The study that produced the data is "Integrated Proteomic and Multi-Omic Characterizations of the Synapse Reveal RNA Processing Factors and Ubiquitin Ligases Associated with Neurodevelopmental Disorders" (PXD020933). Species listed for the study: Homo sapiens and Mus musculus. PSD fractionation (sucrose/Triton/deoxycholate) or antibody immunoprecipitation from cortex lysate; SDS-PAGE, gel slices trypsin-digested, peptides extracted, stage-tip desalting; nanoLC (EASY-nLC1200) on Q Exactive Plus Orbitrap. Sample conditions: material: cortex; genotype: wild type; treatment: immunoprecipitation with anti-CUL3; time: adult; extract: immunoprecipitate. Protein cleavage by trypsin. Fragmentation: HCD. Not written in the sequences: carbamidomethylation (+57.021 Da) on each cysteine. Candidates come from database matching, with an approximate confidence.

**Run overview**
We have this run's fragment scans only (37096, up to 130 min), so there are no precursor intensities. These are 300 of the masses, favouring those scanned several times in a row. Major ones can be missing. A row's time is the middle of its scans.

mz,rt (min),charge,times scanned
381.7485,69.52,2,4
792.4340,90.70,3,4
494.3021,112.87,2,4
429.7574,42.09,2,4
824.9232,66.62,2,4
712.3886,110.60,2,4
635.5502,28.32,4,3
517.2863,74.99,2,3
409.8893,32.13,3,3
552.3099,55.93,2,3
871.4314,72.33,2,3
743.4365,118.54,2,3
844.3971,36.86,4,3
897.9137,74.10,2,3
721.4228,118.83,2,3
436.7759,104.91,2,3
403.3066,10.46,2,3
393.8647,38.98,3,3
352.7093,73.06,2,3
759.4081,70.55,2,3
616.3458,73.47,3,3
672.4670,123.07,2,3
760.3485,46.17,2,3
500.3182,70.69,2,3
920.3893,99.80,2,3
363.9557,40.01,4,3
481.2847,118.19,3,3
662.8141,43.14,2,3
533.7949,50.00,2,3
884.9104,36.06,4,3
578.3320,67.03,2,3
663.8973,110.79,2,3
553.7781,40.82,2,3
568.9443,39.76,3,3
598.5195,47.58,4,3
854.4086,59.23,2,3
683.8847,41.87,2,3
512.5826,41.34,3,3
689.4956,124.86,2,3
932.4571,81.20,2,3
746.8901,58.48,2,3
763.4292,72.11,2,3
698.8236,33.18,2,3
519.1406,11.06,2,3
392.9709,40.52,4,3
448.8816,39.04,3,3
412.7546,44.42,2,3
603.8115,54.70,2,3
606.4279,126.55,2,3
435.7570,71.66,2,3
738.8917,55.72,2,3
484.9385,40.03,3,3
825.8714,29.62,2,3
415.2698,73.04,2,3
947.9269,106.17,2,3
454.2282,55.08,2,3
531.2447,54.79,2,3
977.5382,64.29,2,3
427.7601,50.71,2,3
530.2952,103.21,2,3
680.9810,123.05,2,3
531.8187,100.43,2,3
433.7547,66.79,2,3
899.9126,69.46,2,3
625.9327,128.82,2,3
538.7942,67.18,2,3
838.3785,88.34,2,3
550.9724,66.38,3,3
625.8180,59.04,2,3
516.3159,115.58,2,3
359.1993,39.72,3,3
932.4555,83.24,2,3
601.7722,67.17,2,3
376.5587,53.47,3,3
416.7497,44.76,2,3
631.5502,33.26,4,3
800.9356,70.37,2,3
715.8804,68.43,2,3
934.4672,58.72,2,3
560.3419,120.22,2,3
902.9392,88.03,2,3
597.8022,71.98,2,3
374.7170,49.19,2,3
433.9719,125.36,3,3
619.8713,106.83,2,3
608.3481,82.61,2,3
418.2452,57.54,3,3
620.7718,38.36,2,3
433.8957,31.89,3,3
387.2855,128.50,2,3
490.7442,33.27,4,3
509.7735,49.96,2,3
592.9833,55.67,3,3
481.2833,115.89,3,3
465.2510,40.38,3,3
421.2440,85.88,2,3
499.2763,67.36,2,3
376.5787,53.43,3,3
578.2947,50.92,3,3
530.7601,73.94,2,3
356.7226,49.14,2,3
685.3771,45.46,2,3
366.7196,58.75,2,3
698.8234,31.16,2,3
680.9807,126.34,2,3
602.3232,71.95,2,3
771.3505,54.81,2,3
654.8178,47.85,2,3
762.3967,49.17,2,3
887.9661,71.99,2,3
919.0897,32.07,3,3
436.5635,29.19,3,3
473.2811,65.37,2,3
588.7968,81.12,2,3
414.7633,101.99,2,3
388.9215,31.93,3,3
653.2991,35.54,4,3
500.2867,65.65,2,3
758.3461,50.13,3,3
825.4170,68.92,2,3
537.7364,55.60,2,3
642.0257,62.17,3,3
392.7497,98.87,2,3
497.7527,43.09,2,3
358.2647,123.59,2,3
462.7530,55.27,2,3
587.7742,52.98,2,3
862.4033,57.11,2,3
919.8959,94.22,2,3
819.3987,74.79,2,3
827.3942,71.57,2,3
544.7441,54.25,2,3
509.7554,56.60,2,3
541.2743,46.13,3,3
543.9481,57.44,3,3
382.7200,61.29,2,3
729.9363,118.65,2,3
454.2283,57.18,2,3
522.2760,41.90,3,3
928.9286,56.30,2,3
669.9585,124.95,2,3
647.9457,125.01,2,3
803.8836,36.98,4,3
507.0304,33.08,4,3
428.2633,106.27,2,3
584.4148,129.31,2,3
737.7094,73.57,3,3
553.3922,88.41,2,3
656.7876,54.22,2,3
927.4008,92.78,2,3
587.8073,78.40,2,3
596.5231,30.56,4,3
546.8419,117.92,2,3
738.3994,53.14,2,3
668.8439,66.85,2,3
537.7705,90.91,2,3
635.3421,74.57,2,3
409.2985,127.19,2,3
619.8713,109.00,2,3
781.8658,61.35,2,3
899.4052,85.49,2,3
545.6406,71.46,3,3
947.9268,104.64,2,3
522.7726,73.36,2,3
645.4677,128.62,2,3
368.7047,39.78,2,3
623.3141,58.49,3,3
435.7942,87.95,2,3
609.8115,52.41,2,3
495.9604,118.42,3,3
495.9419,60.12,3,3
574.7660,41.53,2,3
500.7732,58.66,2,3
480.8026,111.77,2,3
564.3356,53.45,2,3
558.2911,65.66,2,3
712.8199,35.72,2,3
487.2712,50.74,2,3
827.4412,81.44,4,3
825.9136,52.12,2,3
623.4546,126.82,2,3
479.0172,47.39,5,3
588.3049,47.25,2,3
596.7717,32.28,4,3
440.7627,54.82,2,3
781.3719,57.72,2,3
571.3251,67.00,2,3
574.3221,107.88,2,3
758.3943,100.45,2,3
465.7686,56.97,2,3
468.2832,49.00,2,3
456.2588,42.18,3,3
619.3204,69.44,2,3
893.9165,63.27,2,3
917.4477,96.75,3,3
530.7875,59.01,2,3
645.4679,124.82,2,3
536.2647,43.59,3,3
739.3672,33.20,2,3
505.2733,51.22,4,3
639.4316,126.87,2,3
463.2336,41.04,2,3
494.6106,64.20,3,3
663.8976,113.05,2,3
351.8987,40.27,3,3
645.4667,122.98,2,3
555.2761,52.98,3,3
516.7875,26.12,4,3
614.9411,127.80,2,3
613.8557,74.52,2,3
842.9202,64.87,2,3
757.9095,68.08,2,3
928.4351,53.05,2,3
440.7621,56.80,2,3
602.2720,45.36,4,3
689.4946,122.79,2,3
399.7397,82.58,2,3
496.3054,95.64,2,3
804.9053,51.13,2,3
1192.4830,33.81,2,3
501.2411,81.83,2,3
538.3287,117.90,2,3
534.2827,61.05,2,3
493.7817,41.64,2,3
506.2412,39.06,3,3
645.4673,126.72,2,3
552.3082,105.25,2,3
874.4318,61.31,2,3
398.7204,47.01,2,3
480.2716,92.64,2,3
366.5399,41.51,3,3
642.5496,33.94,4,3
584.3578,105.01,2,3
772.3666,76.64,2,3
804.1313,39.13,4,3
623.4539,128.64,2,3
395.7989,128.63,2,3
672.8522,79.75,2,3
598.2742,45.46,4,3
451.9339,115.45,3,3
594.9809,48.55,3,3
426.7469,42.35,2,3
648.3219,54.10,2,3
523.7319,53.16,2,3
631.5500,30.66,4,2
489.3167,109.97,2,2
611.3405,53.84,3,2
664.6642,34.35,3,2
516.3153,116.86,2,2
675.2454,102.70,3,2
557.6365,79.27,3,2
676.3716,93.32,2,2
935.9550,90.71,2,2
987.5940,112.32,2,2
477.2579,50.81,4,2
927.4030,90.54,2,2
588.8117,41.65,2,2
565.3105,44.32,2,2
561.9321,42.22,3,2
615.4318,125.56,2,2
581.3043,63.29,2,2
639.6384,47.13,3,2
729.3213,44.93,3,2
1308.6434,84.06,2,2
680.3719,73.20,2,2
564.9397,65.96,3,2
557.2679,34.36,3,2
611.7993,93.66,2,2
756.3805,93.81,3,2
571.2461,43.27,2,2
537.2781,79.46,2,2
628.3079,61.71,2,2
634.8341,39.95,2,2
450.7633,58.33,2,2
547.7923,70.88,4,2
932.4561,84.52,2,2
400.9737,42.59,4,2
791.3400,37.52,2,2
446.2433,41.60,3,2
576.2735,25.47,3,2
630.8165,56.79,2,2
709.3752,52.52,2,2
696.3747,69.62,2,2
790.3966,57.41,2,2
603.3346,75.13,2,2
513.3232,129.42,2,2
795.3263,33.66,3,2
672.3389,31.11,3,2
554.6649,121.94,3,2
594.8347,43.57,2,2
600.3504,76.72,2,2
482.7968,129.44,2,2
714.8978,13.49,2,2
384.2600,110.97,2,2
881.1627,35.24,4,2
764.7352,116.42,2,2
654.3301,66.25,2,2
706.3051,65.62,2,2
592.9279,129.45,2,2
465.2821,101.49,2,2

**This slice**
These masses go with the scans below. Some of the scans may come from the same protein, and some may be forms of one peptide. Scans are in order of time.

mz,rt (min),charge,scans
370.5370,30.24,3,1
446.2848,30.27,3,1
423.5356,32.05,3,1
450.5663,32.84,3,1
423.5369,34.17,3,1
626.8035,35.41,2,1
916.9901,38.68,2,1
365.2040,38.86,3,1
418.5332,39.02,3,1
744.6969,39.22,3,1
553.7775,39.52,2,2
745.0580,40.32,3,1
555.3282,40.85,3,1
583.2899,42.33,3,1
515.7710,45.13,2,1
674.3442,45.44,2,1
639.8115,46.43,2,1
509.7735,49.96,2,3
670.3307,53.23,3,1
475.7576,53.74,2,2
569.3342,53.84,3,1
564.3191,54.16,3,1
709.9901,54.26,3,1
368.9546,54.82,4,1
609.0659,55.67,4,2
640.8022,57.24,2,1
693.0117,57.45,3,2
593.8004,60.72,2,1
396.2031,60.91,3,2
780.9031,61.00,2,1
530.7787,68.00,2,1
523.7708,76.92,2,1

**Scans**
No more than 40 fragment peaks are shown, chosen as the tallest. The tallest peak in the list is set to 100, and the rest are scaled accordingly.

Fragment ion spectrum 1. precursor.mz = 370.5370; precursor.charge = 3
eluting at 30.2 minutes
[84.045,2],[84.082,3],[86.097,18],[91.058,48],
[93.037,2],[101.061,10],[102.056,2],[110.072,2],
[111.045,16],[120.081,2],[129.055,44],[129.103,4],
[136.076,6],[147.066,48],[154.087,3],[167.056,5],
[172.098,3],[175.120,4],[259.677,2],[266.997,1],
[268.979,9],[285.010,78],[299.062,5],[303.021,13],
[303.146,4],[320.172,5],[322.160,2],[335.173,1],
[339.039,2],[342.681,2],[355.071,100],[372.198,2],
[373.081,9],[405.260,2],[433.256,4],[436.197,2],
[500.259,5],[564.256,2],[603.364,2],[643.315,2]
Peak identities: immonium L/I (86.097) | immonium Y (136.076) | y1 (175.120) | b2-NH3 (303.146) | b2 (320.172) | y3-CH4SO (372.198) | a3 (405.260) | b3 (433.256) | y3 (436.197) | y5-CH4SO (500.259) | y5 (564.256) | b5 (603.364)
Candidates:
* YRIIGANM(ox)R (90%)
Protein: Unconventional myosin-Va (Myo5a, Q99104)

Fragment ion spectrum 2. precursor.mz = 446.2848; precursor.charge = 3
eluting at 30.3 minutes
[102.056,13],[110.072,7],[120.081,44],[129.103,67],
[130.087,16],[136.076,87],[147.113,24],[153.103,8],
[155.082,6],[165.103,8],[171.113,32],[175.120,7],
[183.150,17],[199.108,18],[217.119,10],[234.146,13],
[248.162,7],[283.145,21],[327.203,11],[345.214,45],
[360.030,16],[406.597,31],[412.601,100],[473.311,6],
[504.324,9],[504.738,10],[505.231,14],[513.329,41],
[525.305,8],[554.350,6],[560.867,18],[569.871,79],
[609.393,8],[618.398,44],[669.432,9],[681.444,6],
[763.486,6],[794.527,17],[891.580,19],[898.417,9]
Peak identities: y1-H2O (129.103) | y1-NH3 (130.087) | y1 (147.113) | a2 (171.113) | b2 (199.108) | y2 (248.162) | y3-H2O (327.203) | y3 (345.214) | y11+++ (412.601) | y4 (473.311) | y9-H2O++ (504.324) | y9++ (513.329) | y10-H2O++ (560.867) | y10++ (569.871) | y11-H2O++ (609.393) | y11++ (618.398) | y6 (669.432)
Candidates:
* TPLTRVPVKPTK (99%)
Protein: Unconventional myosin-Va (Myo5a, Q99104)

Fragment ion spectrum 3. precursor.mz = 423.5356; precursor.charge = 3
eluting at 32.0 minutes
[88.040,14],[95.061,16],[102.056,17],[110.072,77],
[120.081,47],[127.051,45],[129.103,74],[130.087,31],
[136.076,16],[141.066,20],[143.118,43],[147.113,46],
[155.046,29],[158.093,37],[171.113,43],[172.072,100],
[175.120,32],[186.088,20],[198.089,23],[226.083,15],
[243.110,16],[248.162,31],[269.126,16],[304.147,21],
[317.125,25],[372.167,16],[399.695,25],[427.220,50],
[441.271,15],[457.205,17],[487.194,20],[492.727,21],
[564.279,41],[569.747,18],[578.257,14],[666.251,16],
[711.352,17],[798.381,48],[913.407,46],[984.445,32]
Peak identities: immonium D (88.040) | immonium H (110.072) | immonium F (120.081) | y1-H2O (129.103) | y1-NH3 (130.087) | immonium Y (136.076) | a2 (143.118) | y1 (147.113) | int(NA-CO) (158.093) | b2 (171.113) | int(GN) (172.072) | int(NA) (186.088) | int(GNA) (243.110) | y2 (248.162) | int(H(ox)Y) (317.125) | y6++ (399.695) | y7++ (457.205) | y8++ (492.727) | y4 (564.279) | y10-NH3++ (569.747) | y10++ (578.257) | y5 (711.352) | y6 (798.381) | y7 (913.407) | y8 (984.445)
Candidates:
* LGNADSFH(ox)YTK (45%)
Protein: Unconventional myosin-Va (Myo5a, Q99104), if the peptide is right

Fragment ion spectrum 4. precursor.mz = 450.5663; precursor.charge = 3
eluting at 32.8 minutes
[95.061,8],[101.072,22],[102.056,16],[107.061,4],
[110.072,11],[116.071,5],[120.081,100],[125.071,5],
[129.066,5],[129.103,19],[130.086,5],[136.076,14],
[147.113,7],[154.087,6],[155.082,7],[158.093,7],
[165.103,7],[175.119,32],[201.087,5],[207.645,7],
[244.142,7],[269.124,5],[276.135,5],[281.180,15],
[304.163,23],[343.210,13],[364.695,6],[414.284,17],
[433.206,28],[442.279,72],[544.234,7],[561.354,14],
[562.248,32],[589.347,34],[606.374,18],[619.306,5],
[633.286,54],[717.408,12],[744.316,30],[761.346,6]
Peak identities: immonium Q (101.072) | immonium E (102.056) | immonium F (120.081) | y1-NH3 (158.093) | y1 (175.119) | int(AE) (201.087) | b2 (244.142) | int(FQ) (276.135) | y2 (304.163) | b3 (343.210) | a4 (414.284) | y3 (433.206) | b4 (442.279) | y4-H2O (544.234) | a5 (561.354) | y4 (562.248) | b5 (589.347) | y5 (633.286) | b6 (717.408) | y6-NH3 (744.316) | y6 (761.346)
Candidates:
* SRVVFQAEEER (99%)
Protein: Unconventional myosin-Va (Myo5a, Q99104)

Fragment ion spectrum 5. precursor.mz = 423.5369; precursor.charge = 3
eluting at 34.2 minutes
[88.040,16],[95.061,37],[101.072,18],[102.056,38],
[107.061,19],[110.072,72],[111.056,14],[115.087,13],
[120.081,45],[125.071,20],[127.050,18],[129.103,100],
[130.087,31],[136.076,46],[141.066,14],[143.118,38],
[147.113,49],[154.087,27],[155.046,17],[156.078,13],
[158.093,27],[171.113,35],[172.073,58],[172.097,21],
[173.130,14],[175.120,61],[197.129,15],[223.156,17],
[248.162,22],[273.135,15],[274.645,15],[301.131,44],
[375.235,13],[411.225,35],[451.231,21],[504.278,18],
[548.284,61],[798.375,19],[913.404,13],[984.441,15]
Peak identities: -
Candidates: unknown

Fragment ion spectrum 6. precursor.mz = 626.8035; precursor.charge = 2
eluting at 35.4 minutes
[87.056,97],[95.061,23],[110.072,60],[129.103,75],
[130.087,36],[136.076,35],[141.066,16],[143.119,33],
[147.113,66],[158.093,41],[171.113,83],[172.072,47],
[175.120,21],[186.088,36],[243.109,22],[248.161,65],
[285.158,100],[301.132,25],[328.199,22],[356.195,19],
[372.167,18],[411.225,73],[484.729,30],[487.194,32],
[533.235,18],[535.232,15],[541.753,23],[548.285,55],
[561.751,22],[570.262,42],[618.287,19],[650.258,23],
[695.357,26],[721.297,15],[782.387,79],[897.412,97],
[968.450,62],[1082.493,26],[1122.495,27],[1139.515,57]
Peak identities: immonium N (87.056) | immonium H (110.072) | y1-H2O (129.103) | y1-NH3 (130.087) | immonium Y (136.076) | a2 (143.119) | y1 (147.113) | int(NA-CO) (158.093) | b2 (171.113) | int(GN) (172.072) | int(NA) (186.088) | int(GNA) (243.109) | y2 (248.161) | b3 (285.158) | int(HY) (301.132) | a4 (328.199) | b4 (356.195) | int(SFH) (372.167) | y3 (411.225) | y8++ (484.729) | int(DSFH) (487.194) | y9-NH3++ (533.235) | int(SFHY) (535.232) | y9++ (541.753) | y4 (548.285) | y10-NH3++ (561.751) | y10++ (570.262) | p-NH3++ (618.287) | y5 (695.357) | y6 (782.387) | y7 (897.412) | y8 (968.450) | y9 (1082.493) | y10-NH3 (1122.495) | y10 (1139.515)
Candidates:
* LGNADSFHYTK (99%)
Protein: Unconventional myosin-Va (Myo5a, Q99104)

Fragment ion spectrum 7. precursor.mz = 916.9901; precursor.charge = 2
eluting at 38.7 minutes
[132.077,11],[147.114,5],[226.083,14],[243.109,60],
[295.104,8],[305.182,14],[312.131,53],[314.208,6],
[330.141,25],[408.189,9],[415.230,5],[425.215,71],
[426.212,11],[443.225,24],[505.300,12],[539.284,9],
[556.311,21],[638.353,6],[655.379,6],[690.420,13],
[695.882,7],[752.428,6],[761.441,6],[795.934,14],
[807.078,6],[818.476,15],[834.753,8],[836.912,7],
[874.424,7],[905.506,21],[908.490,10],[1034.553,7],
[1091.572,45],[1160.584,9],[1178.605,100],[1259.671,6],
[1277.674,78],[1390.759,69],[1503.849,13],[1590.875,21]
Peak identities: y1 (147.114) | b2-NH3 (226.083) | b2 (243.109) | y3 (305.182) | b3-H2O (312.131) | int(SII) (314.208) | b3 (330.141) | a4 (415.230) | b4-H2O (425.215) | b4 (443.225) | y5 (505.300) | b5-NH3 (539.284) | b5 (556.311) | b6-NH3 (638.353) | b6 (655.379) | y7 (690.420) | y15++ (695.882) | y16++ (752.428) | y17++ (795.934) | y9 (818.476) | y10 (905.506) | y11 (1034.553) | y12 (1091.572) | y13-H2O (1160.584) | y13 (1178.605) | y14-H2O (1259.671) | y14 (1277.674) | y15 (1390.759) | y16 (1503.849) | y17 (1590.875)
Candidates:
* NQSIIVSGESGAGKTVSAK (99%)
Protein: Unconventional myosin-Va (Myo5a, Q99104) (or a close relative)

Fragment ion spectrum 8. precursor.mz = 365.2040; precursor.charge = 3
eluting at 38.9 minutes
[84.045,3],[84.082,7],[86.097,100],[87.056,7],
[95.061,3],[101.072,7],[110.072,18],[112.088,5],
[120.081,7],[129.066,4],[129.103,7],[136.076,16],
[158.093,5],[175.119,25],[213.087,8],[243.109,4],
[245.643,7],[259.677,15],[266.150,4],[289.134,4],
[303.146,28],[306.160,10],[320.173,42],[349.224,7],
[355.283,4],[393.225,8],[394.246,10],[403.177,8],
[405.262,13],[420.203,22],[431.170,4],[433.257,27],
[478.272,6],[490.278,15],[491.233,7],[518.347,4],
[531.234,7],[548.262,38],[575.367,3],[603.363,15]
Relative to scan 1, this peptide measures about 16.00 Da lighter. Shared peaks include that scan's b2, b3, b5 and y1. Shifted by that mass: scan 1's y3 to 420.203, y5 to 548.262.
Peak identities: immonium L/I (86.097) | immonium N (87.056) | int(GA-CO) (101.072) | immonium R-NH3 (112.088) | int(GA) (129.066) | immonium Y (136.076) | y1-NH3 (158.093) | y1 (175.119) | int(GAN) (243.109) | y2-NH3 (289.134) | b2-NH3 (303.146) | y2 (306.160) | b2 (320.173) | y3-NH3 (403.177) | a3 (405.262) | y3 (420.203) | b3 (433.257) | y5-NH3 (531.234) | y5 (548.262) | a5 (575.367) | b5 (603.363)
Candidates:
* YRIIGANMR (99%)
Protein: Unconventional myosin-Va (Myo5a, Q99104)

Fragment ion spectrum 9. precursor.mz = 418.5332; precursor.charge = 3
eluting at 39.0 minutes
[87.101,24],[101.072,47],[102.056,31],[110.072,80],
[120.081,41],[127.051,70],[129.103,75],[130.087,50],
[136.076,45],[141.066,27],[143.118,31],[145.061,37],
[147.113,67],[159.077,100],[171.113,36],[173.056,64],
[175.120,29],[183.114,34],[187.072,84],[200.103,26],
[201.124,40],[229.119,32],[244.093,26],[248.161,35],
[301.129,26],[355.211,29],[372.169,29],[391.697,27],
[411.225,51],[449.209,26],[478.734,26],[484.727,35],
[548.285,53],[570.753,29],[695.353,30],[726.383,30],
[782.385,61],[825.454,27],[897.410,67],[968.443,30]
Against scan 6, the neutral mass is about 0.99 Da heavier. Recurring here: that scan's y2, y3, y4, y5, y6, y7, y8 and y8++. Shifted by that mass, divided by the ion's charge: that scan's y10++ to 570.753.
Peak identities: immonium H (110.072) | immonium F (120.081) | y1-H2O (129.103) | y1-NH3 (130.087) | immonium Y (136.076) | a2 (143.118) | int(GN(deam)-CO) (145.061) | y1 (147.113) | int(N(deam)A-CO) (159.077) | b2 (171.113) | int(GN(deam)) (173.056) | int(N(deam)A) (187.072) | int(GN(deam)A) (244.093) | y2 (248.161) | int(HY) (301.129) | int(SFH) (372.169) | y6++ (391.697) | y3 (411.225) | y7++ (449.209) | y8++ (484.727) | y4 (548.285) | y10++ (570.753) | y5 (695.353) | y6 (782.385) | y7 (897.410) | y8 (968.443)
Candidates:
* LGN(deam)ADSFHYTK (99%)
Protein: Unconventional myosin-Va (Myo5a, Q99104)

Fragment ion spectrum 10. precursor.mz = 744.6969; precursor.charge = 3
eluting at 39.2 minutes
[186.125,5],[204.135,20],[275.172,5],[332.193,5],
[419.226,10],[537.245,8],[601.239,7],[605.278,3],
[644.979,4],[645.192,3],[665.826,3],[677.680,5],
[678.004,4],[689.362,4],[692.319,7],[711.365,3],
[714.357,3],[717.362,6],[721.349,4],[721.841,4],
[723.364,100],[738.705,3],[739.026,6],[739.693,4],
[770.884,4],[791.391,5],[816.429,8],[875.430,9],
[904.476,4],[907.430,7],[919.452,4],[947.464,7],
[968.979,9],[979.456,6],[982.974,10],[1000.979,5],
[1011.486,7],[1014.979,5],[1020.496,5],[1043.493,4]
Peak identities: y2-H2O (186.125) | y2 (204.135) | y3 (275.172) | y4 (332.193) | y5 (419.226) | b5-CH4SO (537.245) | b5 (601.239) | y8 (692.319) | b12++ (721.349) | p-CH4SO+++ (723.364) | p-NH3+++ (739.026) | b13++ (770.884) | y9 (791.391) | y16++ (816.429) | y10 (904.476) | b16++ (907.430) | b18++ (979.456) | b19++ (1014.979) | b20++ (1043.493)
Candidates:
* (pyro)-QM(ox)ARDERNQSIIVSGESGAGK (99%)
Protein: Unconventional myosin-Va (Myo5a, Q99104)

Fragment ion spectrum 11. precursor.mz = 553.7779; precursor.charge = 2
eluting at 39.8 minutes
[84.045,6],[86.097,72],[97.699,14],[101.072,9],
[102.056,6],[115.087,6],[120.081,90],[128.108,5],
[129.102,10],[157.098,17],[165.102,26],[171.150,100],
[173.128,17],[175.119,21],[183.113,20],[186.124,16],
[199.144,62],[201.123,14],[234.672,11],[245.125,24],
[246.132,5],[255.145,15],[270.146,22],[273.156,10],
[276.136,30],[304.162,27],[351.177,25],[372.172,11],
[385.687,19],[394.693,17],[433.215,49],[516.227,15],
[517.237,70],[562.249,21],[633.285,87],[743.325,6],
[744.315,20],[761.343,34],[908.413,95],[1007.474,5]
Relative to scan 4, this peptide measures about 243.14 Da lighter. Recurring here: scan 4's y1, y2, y4, y5 and y6. Moved by the same mass: scan 4's b4 to 199.144 (b2 here).
Peak identities: immonium E-H2O (84.045) | immonium Q (101.072) | immonium E (102.056) | immonium F (120.081) | a2 (171.150) | y1 (175.119) | b2 (199.144) | int(FQ) (276.136) | y2 (304.162) | y6-H2O++ (372.172) | y4 (562.249) | y5 (633.285) | y6-NH3 (744.315) | y6 (761.343) | y7 (908.413) | y8 (1007.474)
Candidates:
* VVFQAEEER (99%)
Protein: Unconventional myosin-Va (Myo5a, Q99104)

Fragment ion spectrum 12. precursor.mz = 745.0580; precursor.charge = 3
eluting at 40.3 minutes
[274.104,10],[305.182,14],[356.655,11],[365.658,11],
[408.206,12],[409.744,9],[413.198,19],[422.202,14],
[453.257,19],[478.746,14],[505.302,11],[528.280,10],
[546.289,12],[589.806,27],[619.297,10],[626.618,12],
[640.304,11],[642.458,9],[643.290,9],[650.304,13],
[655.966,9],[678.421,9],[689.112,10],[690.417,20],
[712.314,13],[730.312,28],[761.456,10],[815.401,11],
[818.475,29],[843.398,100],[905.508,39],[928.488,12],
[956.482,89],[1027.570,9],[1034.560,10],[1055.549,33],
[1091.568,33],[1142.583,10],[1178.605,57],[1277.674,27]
Compared with scan 7, the neutral mass is about 400.19 Da heavier. Recurring here: scan 7's y5, y7, y9, y10, y11, y12, y13 and y14. Moved by the same mass: scan 7's b2 to 643.290 (b5 here), b3 to 730.312 (b6 here), b4 to 843.398 (b7 here), b5 to 956.482 (b8 here), b6 to 1055.549 (b9 here).
Peak identities: int(SGE) (274.104) | y3 (305.182) | b6-H2O++ (356.655) | b6++ (365.658) | y9++ (409.744) | b7-H2O++ (413.198) | b7++ (422.202) | y10++ (453.257) | b8++ (478.746) | y5 (505.302) | b9++ (528.280) | y12++ (546.289) | y13++ (589.806) | b5 (643.290) | y7 (690.417) | b6 (730.312) | y8 (761.456) | a7 (815.401) | y9 (818.475) | b7 (843.398) | y10 (905.508) | a8 (928.488) | b8 (956.482) | y11 (1034.560) | b9 (1055.549) | y12 (1091.568) | b10 (1142.583) | y13 (1178.605) | y14 (1277.674)
Candidates:
* DERNQSIIVSGESGAGKTVSAK (99%)
Protein: Unconventional myosin-Va (Myo5a, Q99104)

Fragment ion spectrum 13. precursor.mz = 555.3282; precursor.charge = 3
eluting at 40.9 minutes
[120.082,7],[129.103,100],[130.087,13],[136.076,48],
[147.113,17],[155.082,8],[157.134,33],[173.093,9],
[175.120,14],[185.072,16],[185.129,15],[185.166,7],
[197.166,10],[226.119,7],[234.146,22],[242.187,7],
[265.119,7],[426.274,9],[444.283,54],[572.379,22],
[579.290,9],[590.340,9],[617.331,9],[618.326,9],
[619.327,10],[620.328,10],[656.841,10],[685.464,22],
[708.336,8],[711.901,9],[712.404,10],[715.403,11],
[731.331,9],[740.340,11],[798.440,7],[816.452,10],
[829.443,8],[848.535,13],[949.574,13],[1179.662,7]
Peak identities: y1-H2O (129.103) | y1-NH3 (130.087) | immonium Y (136.076) | y1 (147.113) | int(AT-H2O) (155.082) | int(LA-CO) (157.134) | int(AT) (173.093) | int(LA) (185.129) | y2 (234.146) | b2 (242.187) | int(TY) (265.119) | y4-H2O (426.274) | y4 (444.283) | y5 (572.379) | y10++ (590.340) | y6 (685.464) | y13++ (711.901) | y13++ iso1 (712.404) | b7 (715.403) | b8-H2O (798.440) | b8 (816.452) | y7 (848.535) | y8 (949.574) | y10 (1179.662)
Candidates:
* KLATATETYIKPISK (99%)
Protein: Unconventional myosin-Va (Myo5a, Q99104)

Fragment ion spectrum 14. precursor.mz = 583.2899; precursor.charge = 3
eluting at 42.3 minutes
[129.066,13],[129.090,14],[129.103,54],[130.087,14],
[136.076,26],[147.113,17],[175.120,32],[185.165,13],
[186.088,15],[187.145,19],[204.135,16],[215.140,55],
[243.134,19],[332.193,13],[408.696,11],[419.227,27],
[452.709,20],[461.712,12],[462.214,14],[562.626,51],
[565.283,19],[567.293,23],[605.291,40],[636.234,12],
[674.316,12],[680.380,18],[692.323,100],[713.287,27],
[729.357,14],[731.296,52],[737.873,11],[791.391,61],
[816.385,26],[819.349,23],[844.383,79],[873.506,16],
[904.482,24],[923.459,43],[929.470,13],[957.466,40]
Relative to scan 10, this peptide measures about 484.22 Da lighter. The peaks in common include that scan's y2, y4, y5, y8, y9 and y10.
Peak identities: int(GA) (129.066) | y1-H2O (129.103) | y1-NH3 (130.087) | y1 (147.113) | int(GAG) (186.088) | y2 (204.135) | y4 (332.193) | y5 (419.227) | y7 (605.291) | y8-H2O (674.316) | y8 (692.323) | b6-H2O (713.287) | b6 (731.296) | y9 (791.391) | a7 (816.385) | b7 (844.383) | y10 (904.482) | a8 (929.470) | b8 (957.466)
Candidates:
* DERNQ(deam)SIIVSGESGAGK (55%)
* DERN(deam)QSIIVSGESGAGK (40%)
Same sequence; the site is what is uncertain.
Protein: Unconventional myosin-Va (Myo5a, Q99104)

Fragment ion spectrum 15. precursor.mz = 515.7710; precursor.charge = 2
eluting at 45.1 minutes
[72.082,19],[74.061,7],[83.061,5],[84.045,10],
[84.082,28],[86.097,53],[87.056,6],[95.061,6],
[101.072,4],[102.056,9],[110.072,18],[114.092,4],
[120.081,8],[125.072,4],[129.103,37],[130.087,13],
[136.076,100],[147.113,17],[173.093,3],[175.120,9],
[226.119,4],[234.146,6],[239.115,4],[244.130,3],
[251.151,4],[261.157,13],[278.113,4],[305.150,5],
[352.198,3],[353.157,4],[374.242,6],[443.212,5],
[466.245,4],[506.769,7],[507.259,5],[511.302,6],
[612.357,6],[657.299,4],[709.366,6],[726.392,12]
Peak identities: immonium T (74.061) | immonium K-NH3 (84.082) | immonium L/I (86.097) | immonium N (87.056) | immonium H (110.072) | a1 (114.092) | y1-H2O (129.103) | y1-NH3 (130.087) | immonium Y (136.076) | y1 (147.113) | int(TH) (239.115) | y2-NH3 (244.130) | int(HL) (251.151) | y2 (261.157) | int(YN) (278.113) | b2 (305.150) | int(THL) (352.198) | int(NTH) (353.157) | y3 (374.242) | int(NTHL) (466.245) | p-H2O++ (506.769) | p-NH3++ (507.259) | y4 (511.302) | y5 (612.357) | b5 (657.299) | y6-NH3 (709.366) | y6 (726.392)
Candidates:
* (fo)-LYNTHLNK (85%)
Protein: Unconventional myosin-Va (Myo5a, Q99104)

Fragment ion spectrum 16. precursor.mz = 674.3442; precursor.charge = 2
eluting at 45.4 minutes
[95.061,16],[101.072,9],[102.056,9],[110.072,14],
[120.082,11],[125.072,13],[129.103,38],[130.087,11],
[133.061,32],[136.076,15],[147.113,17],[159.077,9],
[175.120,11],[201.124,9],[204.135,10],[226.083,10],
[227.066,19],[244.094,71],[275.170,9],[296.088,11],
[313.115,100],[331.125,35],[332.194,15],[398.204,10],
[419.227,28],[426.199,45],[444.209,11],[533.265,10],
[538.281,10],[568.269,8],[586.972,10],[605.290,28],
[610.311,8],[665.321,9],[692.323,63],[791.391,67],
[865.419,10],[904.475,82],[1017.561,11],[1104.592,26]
Compared with scan 10, the neutral mass is about 884.40 Da lighter. Recurring here: that scan's y2, y3, y4, y5, y8, y9 and y10.
Peak identities: immonium Q (101.072) | immonium E (102.056) | y1-H2O (129.103) | y1-NH3 (130.087) | y1 (147.113) | int(SI) (201.124) | y2 (204.135) | b2-H2O (226.083) | b2-NH3 (227.066) | b2 (244.094) | y3 (275.170) | b3-H2O (313.115) | b3 (331.125) | y4 (332.194) | y5 (419.227) | b4-H2O (426.199) | b4 (444.209) | y7 (605.290) | y8 (692.323) | y9 (791.391) | y10 (904.475) | y11 (1017.561) | y12 (1104.592)
Candidates:
* N(deam)QSIIVSGESGAGK (65%)
* NQ(deam)SIIVSGESGAGK (30%)
Same sequence; the site is what is uncertain.
Protein: Unconventional myosin-Va (Myo5a, Q99104) (or a close relative)

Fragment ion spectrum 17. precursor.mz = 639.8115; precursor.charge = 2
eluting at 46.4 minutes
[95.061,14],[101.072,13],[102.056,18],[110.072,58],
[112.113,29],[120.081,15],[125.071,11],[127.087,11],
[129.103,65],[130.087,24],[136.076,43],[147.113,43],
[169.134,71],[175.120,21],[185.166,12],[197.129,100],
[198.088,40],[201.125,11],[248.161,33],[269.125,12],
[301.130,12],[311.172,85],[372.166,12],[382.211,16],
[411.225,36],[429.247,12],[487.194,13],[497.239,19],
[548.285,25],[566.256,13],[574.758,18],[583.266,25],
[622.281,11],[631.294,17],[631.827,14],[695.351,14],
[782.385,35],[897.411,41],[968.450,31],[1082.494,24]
Against scan 6, this peptide measures about 26.02 Da heavier. Recurring here: scan 6's y2, y3, y4, y5, y6, y7, y8 and y9. Moved by the same mass: that scan's b2 to 197.129, b3 to 311.172, b4 to 382.211.
Peak identities: immonium H (110.072) | a1 (112.113) | immonium F (120.081) | y1-H2O (129.103) | y1-NH3 (130.087) | immonium Y (136.076) | y1 (147.113) | a2 (169.134) | b2 (197.129) | y2 (248.161) | int(HY) (301.130) | b3 (311.172) | int(SFH) (372.166) | b4 (382.211) | y3 (411.225) | int(DSFH) (487.194) | b5 (497.239) | y4 (548.285) | b6-H2O (566.256) | p-NH3++ (631.294) | y5 (695.351) | y6 (782.385) | y7 (897.411) | y8 (968.450) | y9 (1082.494)
Candidates:
* (+26)-LGNADSFHYTK (85%)
Protein: Unconventional myosin-Va (Myo5a, Q99104)

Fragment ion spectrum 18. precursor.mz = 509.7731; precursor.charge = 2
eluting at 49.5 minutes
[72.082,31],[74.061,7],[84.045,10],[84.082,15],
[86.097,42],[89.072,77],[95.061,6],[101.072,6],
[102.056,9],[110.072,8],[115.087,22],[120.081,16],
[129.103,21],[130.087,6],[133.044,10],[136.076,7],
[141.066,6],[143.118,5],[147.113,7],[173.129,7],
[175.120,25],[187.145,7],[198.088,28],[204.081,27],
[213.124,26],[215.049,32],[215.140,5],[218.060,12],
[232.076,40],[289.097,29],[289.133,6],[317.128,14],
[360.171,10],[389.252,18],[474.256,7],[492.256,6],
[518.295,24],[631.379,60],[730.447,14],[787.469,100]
Peak identities: immonium V (72.082) | immonium T (74.061) | immonium E-H2O (84.045) | immonium L/I (86.097) | immonium E (102.056) | immonium C(cam) (133.044) | y1 (175.120) | int(TI-CO) (187.145) | a2 (204.081) | int(TI) (215.140) | int(CG) (218.060) | b2 (232.076) | b3 (289.097) | int(CGV) (317.128) | y3 (389.252) | y8++ (474.256) | y4 (518.295) | y5 (631.379) | y6 (730.447) | y7 (787.469)
Candidates:
* ACGVLETIR (99%)
Protein: Unconventional myosin-Va (Myo5a, Q99104) (or a close relative)

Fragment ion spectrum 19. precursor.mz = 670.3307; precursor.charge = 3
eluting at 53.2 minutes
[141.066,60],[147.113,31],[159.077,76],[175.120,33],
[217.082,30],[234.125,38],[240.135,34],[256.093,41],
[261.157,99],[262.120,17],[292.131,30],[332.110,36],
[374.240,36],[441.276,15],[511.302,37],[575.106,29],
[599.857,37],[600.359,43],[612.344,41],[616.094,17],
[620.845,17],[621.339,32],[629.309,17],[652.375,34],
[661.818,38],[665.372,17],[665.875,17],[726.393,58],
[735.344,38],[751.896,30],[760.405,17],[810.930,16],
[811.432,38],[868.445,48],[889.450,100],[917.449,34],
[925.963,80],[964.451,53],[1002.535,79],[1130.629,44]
Compared with scan 15, this peptide measures about 978.44 Da heavier. Shared peaks include scan 15's y1, y2, y3, y4, y5 and y6.
Peak identities: b2-H2O (141.066) | y1 (147.113) | b2 (159.077) | int(TD) (217.082) | int(W(kyn)A-CO) (234.125) | b3-H2O (256.093) | y2 (261.157) | int(W(kyn)A) (262.120) | int(TW(kyn)) (292.131) | int(TDD) (332.110) | y3 (374.240) | y4 (511.302) | y5 (612.344) | y10-H2O++ (620.845) | y10-NH3++ (621.339) | y11++ (665.372) | y11++ iso1 (665.875) | y6 (726.393) | y12-NH3++ (751.896) | y12++ (760.405) | y13++ (810.930) | y14++ (868.445) | y7 (889.450) | y15-NH3++ (917.449) | y15++ (925.963) | y8 (1002.535) | y9 (1130.629)
Candidates:
* GTDDTW(kyn)AQKLYNTHLNK (90%)
Protein: Unconventional myosin-Va (Myo5a, Q99104)

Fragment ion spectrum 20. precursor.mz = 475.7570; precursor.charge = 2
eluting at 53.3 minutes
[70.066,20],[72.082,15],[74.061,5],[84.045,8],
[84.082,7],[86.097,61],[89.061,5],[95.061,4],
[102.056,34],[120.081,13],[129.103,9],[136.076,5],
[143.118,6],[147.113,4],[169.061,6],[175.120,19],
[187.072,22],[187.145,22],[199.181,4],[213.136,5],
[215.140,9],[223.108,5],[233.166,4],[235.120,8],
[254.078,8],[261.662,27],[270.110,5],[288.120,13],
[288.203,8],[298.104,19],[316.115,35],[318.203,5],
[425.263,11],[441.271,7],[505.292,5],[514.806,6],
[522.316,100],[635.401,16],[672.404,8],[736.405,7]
Peak identities: immonium P (70.066) | immonium T (74.061) | immonium E-H2O (84.045) | immonium L/I (86.097) | a1 (102.056) | b2-H2O (169.061) | y1 (175.120) | b2 (187.072) | int(PH) (235.120) | y4++ (261.662) | a3 (288.120) | y2 (288.203) | b3-H2O (298.104) | b3 (316.115) | y5++ (318.203) | y3 (425.263) | y4-NH3 (505.292) | y4 (522.316) | y5 (635.401)
Candidates:
* (fo)-TGELPHLR (80%)
Protein: Unconventional myosin-Va (Myo5a, Q99104), if the peptide is right

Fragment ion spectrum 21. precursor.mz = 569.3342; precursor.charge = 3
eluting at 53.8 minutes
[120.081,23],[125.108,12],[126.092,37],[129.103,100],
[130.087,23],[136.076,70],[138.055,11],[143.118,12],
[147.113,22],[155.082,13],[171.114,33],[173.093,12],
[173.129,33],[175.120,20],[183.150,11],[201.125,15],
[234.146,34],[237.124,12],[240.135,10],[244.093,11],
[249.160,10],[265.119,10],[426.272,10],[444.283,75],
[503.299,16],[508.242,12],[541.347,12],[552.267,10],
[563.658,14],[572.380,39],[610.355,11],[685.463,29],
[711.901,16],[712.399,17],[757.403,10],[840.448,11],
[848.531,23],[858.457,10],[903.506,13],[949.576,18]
Compared with scan 13, the neutral mass is about 42.02 Da heavier. The peaks in common include scan 13's y1, y2, y4, y5, y6, y7, y8 and y13++. Moved by the same mass: scan 13's b8 to 858.457.
Peak identities: y1-H2O (129.103) | y1-NH3 (130.087) | immonium Y (136.076) | a1 (143.118) | y1 (147.113) | int(AT-H2O) (155.082) | b1 (171.114) | int(AT) (173.093) | int(IS-CO) (173.129) | int(IS) (201.125) | y2 (234.146) | int(TY-CO) (237.124) | int(TY) (265.119) | y4-H2O (426.272) | y4 (444.283) | p-NH3+++ (563.658) | y5 (572.380) | b6-H2O (610.355) | y6 (685.463) | y13++ (711.901) | y13++ iso1 (712.399) | b8-H2O (840.448) | y7 (848.531) | b8 (858.457) | y8 (949.576)
Candidates:
* (ac)-KLATATETYIKPISK (90%)
Protein: Unconventional myosin-Va (Myo5a, Q99104)

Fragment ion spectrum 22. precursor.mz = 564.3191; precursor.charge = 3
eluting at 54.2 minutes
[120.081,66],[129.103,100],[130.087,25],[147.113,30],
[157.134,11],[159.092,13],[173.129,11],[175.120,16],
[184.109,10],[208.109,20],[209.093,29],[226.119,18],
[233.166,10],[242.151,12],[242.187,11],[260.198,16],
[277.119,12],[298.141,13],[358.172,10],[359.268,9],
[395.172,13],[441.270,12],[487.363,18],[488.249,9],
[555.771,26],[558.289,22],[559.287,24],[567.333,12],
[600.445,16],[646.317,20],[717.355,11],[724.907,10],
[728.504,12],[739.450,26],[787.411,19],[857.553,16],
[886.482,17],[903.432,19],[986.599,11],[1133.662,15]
Peak identities: immonium F (120.081) | y1-H2O (129.103) | y1-NH3 (130.087) | y1 (147.113) | b2-NH3 (226.119) | y2-H2O (242.187) | y2 (260.198) | b3 (358.172) | y3 (359.268) | y4 (487.363) | b5 (558.289) | y9++ (567.333) | y5 (600.445) | y12++ (724.907) | y6 (728.504) | y7 (857.553) | y8 (986.599) | y9 (1133.662)
Candidates:
* NKDTVFEEQIKVLK (99%)
Protein: Unconventional myosin-Va (Myo5a, Q99104)

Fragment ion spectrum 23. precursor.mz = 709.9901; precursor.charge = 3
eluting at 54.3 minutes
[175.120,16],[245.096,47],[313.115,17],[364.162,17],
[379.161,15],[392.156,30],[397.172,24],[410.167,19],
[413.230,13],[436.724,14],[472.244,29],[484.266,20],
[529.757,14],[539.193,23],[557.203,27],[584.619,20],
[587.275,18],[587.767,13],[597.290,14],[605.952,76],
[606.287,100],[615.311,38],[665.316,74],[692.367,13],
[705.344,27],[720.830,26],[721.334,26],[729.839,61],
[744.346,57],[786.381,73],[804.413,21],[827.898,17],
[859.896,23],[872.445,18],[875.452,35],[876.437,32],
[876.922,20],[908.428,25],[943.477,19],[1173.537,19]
Peak identities: y1 (175.120) | int(PM(ox)) (245.096) | b4 (313.115) | y6-NH3++ (364.162) | b5-H2O (392.156) | b5 (410.167) | y3 (413.230) | y7++ (436.724) | y8++ (472.244) | y4 (484.266) | y9++ (529.757) | b6-H2O (539.193) | b6 (557.203) | y10++ (587.275) | y5-H2O (597.290) | b7-CH4SO (606.287) | y5 (615.311) | y12++ (665.316) | y13-H2O++ (720.830) | y13-NH3++ (721.334) | y13++ (729.839) | y6 (744.346) | y14++ (786.381) | y15-CH4SO++ (827.898) | y15++ (859.896) | y7 (872.445) | y16++ (908.428) | y8 (943.477) | y10 (1173.537)
Candidates:
* (pyro)-QGGSPM(ox)IEGVDDAKEMAHTR (99%)
Protein: Unconventional myosin-Va (Myo5a, Q99104)

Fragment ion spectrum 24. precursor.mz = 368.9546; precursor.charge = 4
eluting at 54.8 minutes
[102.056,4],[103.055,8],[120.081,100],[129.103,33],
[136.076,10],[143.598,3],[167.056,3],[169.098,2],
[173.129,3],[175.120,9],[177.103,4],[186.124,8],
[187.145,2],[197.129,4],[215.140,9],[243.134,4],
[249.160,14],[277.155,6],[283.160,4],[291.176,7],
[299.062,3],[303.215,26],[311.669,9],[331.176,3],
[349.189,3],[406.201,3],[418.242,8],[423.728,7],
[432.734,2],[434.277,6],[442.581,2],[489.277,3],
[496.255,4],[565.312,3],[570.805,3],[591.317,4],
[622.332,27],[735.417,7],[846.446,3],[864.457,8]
Peak identities: immonium E (102.056) | immonium F (120.081) | immonium Y (136.076) | y2-NH3++ (143.598) | y1 (175.120) | a2 (177.103) | int(GK) (186.124) | int(IE-CO) (215.140) | int(IE) (243.134) | int(YI-CO) (249.160) | int(YI) (277.155) | y4++ (283.160) | y2 (303.215) | y5++ (311.669) | int(GKY) (349.189) | int(YIE) (406.201) | y3 (418.242) | y7-H2O++ (423.728) | y7++ (432.734) | y11+++ (442.581) | y8++ (489.277) | b4 (496.255) | y4 (565.312) | y9++ (570.805) | y5 (622.332) | y6 (735.417) | y7-H2O (846.446) | y7 (864.457)
Candidates:
* FGKYIEIGFDKR (99%)
Protein: Unconventional myosin-Va (Myo5a, Q99104)

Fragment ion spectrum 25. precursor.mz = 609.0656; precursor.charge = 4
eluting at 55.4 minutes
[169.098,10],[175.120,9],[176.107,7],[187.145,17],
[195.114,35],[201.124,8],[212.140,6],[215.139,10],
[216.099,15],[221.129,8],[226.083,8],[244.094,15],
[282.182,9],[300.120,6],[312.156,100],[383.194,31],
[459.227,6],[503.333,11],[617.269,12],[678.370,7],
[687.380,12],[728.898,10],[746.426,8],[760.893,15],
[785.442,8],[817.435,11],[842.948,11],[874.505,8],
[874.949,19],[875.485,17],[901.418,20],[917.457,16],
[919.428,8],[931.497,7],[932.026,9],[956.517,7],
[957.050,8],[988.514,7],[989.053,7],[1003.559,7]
Peak identities: y1 (175.120) | a2 (187.145) | int(TV) (201.124) | b2 (215.139) | int(TN) (216.099) | int(NE-H2O) (226.083) | int(NE) (244.094) | b3-NH3 (312.156) | y4 (503.333) | y11-H2O++ (678.370) | y11++ (687.380) | y12-CH4SO++ (728.898) | y6 (746.426) | y12++ (760.893) | y13-CH4SO++ (785.442) | y13++ (817.435) | y14-CH4SO++ (842.948) | y7 (874.505) | y14++ (874.949) | y15++ (931.497) | y16-CH4SO++ (956.517) | y16++ (988.514) | y8 (1003.559)
Candidates:
* LTNENLDLM(ox)EQLEKQDKTVR (99%)
Protein: a variant or close relative of Unconventional myosin-Va (Myo5a, Q99104)

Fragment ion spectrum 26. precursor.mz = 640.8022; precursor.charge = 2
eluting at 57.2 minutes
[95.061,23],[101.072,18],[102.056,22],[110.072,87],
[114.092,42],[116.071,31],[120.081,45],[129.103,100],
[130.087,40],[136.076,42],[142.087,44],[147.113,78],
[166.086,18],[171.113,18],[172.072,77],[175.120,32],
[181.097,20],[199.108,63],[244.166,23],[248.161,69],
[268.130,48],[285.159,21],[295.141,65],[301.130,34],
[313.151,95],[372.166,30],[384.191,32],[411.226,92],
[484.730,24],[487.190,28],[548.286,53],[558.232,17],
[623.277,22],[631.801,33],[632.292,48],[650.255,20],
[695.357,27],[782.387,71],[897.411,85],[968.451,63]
Compared with scan 6, this peptide measures about 28.00 Da heavier. Shared peaks include that scan's y2, y3, y4, y5, y6, y7, y8 and y8++. Moved by the same mass: that scan's b2 to 199.108, b3 to 313.151, b4 to 384.191.
Peak identities: immonium H (110.072) | a1 (114.092) | immonium F (120.081) | y1-H2O (129.103) | y1-NH3 (130.087) | immonium Y (136.076) | b1 (142.087) | y1 (147.113) | a2 (171.113) | int(GN) (172.072) | b2-H2O (181.097) | b2 (199.108) | y2 (248.161) | a3 (285.159) | b3-H2O (295.141) | int(HY) (301.130) | b3 (313.151) | int(SFH) (372.166) | b4 (384.191) | y3 (411.226) | y8++ (484.730) | y4 (548.286) | p-H2O++ (631.801) | p-NH3++ (632.292) | y5 (695.357) | y6 (782.387) | y7 (897.411) | y8 (968.451)
Candidates:
* (fo)-LGNADSFHYTK (90%)
Protein: Unconventional myosin-Va (Myo5a, Q99104)

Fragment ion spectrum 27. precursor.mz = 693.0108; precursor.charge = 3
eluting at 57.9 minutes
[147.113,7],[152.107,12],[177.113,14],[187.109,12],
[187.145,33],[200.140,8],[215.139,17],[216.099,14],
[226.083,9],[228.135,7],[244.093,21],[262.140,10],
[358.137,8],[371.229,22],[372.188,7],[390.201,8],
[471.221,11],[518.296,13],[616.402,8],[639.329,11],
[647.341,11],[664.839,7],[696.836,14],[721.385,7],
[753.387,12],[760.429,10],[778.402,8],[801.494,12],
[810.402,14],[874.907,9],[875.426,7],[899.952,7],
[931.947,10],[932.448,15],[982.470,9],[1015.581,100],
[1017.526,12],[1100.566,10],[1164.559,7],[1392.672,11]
Compared with scan 25, this peptide measures about 356.22 Da lighter. The peaks in common include that scan's b2. Shifted by that mass, divided by the ion's charge: that scan's y4 to 147.113 (y1 here), y6 to 390.201 (y3 here), y7 to 518.296 (y4 here), y8 to 647.341 (y5 here), y13++ to 639.329 (y10++ here).
Peak identities: y1 (147.113) | a2 (187.145) | int(NL-CO) (200.140) | b2 (215.139) | int(TN) (216.099) | int(NE-H2O) (226.083) | int(NL) (228.135) | int(NE) (244.093) | y2 (262.140) | int(NEN) (358.137) | int(LEK) (371.229) | y3-H2O (372.188) | y3 (390.201) | int(NENL) (471.221) | y4 (518.296) | y10++ (639.329) | y5 (647.341) | y11-CH4SO++ (664.839) | y11++ (696.836) | y12-CH4SO++ (721.385) | y12++ (753.387) | y6 (760.429) | y13-CH4SO++ (778.402) | y13++ (810.402) | y15-CH4SO++ (899.952) | y15++ (931.947) | y15++ iso1 (932.448) | y16++ (982.470) | y8 (1017.526) | y9-CH4SO (1100.566) | y9 (1164.559) | y11 (1392.672)
Candidates:
* LTNENLDLM(ox)EQLEKQDK (99%)
Protein: a variant or close relative of Unconventional myosin-Va (Myo5a, Q99104)

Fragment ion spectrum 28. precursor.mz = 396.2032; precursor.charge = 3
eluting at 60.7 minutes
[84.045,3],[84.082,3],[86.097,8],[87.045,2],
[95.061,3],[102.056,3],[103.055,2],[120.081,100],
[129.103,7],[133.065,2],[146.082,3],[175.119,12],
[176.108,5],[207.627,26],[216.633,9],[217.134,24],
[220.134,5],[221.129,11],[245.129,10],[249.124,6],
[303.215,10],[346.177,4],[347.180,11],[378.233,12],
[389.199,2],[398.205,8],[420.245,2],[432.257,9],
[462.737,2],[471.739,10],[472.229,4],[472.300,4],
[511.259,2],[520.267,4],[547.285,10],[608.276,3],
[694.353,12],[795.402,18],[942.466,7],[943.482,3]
Peak identities: immonium E-H2O (84.045) | immonium K-NH3 (84.082) | immonium E (102.056) | immonium F (120.081) | y1 (175.119) | y3-H2O++ (207.627) | y3++ (216.633) | a2 (217.134) | int(FT-CO) (221.129) | b2 (245.129) | int(FT) (249.124) | y2 (303.215) | int(PFT) (346.177) | y8+++ (347.180) | y6-H2O++ (389.199) | y6++ (398.205) | y3 (432.257) | y7-H2O++ (462.737) | y7++ (471.739) | y8-H2O++ (511.259) | y8++ (520.267) | y4 (547.285) | int(PFTFD) (608.276) | y5 (694.353) | y6 (795.402) | y7 (942.466)
Candidates:
* FPFTFDEKR (99%)
Protein: Unconventional myosin-Va (Myo5a, Q99104)

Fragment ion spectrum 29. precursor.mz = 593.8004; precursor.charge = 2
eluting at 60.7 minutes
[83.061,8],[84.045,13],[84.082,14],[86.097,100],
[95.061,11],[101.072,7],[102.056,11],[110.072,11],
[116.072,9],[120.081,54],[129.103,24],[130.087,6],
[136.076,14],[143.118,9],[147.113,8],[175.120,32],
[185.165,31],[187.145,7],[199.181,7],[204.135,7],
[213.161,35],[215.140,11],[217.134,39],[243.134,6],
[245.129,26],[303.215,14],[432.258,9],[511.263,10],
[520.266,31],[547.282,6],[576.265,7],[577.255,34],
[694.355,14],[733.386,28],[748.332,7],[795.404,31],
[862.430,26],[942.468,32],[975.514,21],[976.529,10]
Same neutral mass as scan 28, in a different charge state and at about the same time. Recurring here: that scan's y1, y2, y3, y4, y5, y6, y7 and y8++.
Peak identities: immonium E-H2O (84.045) | immonium K-NH3 (84.082) | immonium E (102.056) | immonium F (120.081) | y1 (175.120) | a2 (217.134) | b2 (245.129) | y2 (303.215) | y3 (432.258) | y8-H2O++ (511.263) | y8++ (520.266) | y4 (547.282) | y5 (694.355) | y6 (795.404) | y7 (942.468)
Candidates:
* FPFTFDEKR (99%)
Protein: Unconventional myosin-Va (Myo5a, Q99104)

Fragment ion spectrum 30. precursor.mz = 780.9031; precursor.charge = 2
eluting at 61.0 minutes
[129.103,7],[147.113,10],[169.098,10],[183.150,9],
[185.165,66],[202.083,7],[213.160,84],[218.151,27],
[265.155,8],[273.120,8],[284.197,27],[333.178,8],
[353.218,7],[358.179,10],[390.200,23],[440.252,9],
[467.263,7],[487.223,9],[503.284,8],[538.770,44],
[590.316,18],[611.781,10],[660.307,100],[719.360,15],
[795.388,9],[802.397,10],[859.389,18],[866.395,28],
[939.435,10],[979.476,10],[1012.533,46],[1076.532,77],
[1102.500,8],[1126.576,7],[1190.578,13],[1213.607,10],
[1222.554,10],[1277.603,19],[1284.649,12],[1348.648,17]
Peak identities: y1-H2O (129.103) | y1 (147.113) | a2 (185.165) | int(SN) (202.083) | b2 (213.160) | y2 (218.151) | int(ASN) (273.120) | b3 (284.197) | y3 (333.178) | b4-H2O (353.218) | int(PIM(ox)) (358.179) | y4 (390.200) | b5-H2O (467.263) | int(PIM(ox)E) (487.223) | y5 (503.284) | y10++ (538.770) | y6 (590.316) | y7 (719.360) | y8-CH4SO (802.397) | y8 (866.395) | y9 (979.476) | y10-CH4SO (1012.533) | y10 (1076.532) | y11-CH4SO (1126.576) | y11 (1190.578) | y12-CH4SO (1213.607) | y12 (1277.603) | y13-CH4SO (1284.649) | y13 (1348.648)
Candidates:
* VLASNPIM(ox)ESIGN(deam)AK (99%)
Protein: Unconventional myosin-Va (Myo5a, Q99104)

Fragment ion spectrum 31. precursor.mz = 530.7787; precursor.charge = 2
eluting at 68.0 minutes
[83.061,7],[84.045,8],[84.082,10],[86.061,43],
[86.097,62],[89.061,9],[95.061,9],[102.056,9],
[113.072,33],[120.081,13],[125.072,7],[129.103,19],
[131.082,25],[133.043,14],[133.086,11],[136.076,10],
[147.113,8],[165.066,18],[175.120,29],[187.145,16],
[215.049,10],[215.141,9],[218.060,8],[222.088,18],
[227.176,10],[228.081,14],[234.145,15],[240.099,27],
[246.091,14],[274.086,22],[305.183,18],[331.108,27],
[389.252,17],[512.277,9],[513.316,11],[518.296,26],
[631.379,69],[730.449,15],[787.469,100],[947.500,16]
Against scan 18, this peptide measures about 42.01 Da heavier. Shared peaks include scan 18's y1, y3, y4, y5, y6 and y7. Moved by the same mass: scan 18's b2 to 274.086, b3 to 331.108.
Peak identities: immonium E-H2O (84.045) | a1 (86.061) | immonium L/I (86.097) | immonium E (102.056) | immonium C(cam) (133.043) | y1 (175.120) | int(TI-CO) (187.145) | int(TI) (215.141) | int(CG) (218.060) | a2 (246.091) | b2 (274.086) | b3 (331.108) | y3 (389.252) | y4 (518.296) | y5 (631.379) | y6 (730.449) | y7 (787.469) | y8 (947.500)
Candidates:
* (ac)-ACGVLETIR (85%)
Protein: Unconventional myosin-Va (Myo5a, Q99104) (or a close relative)

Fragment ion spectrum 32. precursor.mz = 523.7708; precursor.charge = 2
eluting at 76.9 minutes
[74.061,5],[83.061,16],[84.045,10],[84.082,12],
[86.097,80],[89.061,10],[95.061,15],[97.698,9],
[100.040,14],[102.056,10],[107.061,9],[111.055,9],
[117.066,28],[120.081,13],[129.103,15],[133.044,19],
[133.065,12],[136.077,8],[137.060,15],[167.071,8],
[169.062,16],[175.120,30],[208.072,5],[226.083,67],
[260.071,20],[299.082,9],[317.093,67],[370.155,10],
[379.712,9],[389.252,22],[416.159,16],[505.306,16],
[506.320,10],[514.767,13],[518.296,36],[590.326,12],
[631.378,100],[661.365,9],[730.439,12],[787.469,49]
Relative to scan 18, the neutral mass is about 28.00 Da heavier. The peaks in common include that scan's y1, y3, y4, y5, y6 and y7. Shifted by that mass: that scan's b2 to 260.071, b3 to 317.093.
Peak identities: immonium T (74.061) | immonium E-H2O (84.045) | immonium L/I (86.097) | b1 (100.040) | immonium E (102.056) | immonium C(cam) (133.044) | y1 (175.120) | b2 (260.071) | b3-H2O (299.082) | b3 (317.093) | y3 (389.252) | b4 (416.159) | p-H2O++ (514.767) | y4 (518.296) | y5 (631.378) | y6 (730.439) | y7 (787.469)
Candidates:
* (fo)-ACGVLETIR (90%)
Protein: Unconventional myosin-Va (Myo5a, Q99104) (or a close relative)

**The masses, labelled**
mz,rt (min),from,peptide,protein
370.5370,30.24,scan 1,YRIIGANM(ox)R,Myo5a
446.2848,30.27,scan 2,TPLTRVPVKPTK,Myo5a
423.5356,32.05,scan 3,LGNADSFH(ox)YTK (only a guess),"Myo5a, if the peptide is right"
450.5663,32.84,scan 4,SRVVFQAEEER,Myo5a
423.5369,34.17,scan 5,no label,-
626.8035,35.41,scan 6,LGNADSFHYTK,Myo5a
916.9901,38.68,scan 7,NQSIIVSGESGAGKTVSAK,Myo5a (or a close relative)
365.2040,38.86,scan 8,YRIIGANMR,Myo5a
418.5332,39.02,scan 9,LGN(deam)ADSFHYTK,Myo5a
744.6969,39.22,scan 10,(pyro)-QM(ox)ARDERNQSIIVSGESGAGK,Myo5a
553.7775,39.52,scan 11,VVFQAEEER,Myo5a
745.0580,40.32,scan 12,DERNQSIIVSGESGAGKTVSAK,Myo5a
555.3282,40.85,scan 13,KLATATETYIKPISK,Myo5a
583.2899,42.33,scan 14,DERNQ(deam)SIIVSGESGAGK (site uncertain),Myo5a
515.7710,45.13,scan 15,(fo)-LYNTHLNK,Myo5a
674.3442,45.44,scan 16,N(deam)QSIIVSGESGAGK (site uncertain),Myo5a (or a close relative)
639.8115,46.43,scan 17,(+26)-LGNADSFHYTK,Myo5a
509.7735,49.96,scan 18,ACGVLETIR,Myo5a (or a close relative)
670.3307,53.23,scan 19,GTDDTW(kyn)AQKLYNTHLNK,Myo5a
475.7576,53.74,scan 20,(fo)-TGELPHLR (uncertain),"Myo5a, if the peptide is right"
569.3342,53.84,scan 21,(ac)-KLATATETYIKPISK,Myo5a
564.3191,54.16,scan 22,NKDTVFEEQIKVLK,Myo5a
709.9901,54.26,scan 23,(pyro)-QGGSPM(ox)IEGVDDAKEMAHTR,Myo5a
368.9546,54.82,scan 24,FGKYIEIGFDKR,Myo5a
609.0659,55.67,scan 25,LTNENLDLM(ox)EQLEKQDKTVR,a variant or close relative of Myo5a
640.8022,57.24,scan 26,(fo)-LGNADSFHYTK,Myo5a
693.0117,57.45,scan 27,LTNENLDLM(ox)EQLEKQDK,a variant or close relative of Myo5a
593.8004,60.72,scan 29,FPFTFDEKR,Myo5a
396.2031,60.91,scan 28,FPFTFDEKR,Myo5a
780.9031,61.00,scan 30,VLASNPIM(ox)ESIGN(deam)AK,Myo5a
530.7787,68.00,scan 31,(ac)-ACGVLETIR,Myo5a (or a close relative)
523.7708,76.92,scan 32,(fo)-ACGVLETIR,Myo5a (or a close relative)

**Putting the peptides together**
- Scans 1, 2, 4, 6, 7, 8, 9, 10, 11, 12, 13, 14, 15, 16, 17, 18, 19, 21, 22, 23, 24, 25, 26, 27, 28, 29, 30, 31 and 32: 21 peptides of Unconventional myosin-Va (Myo5a, Q99104) or of its close relatives. Scans 3 and 20 may belong here too.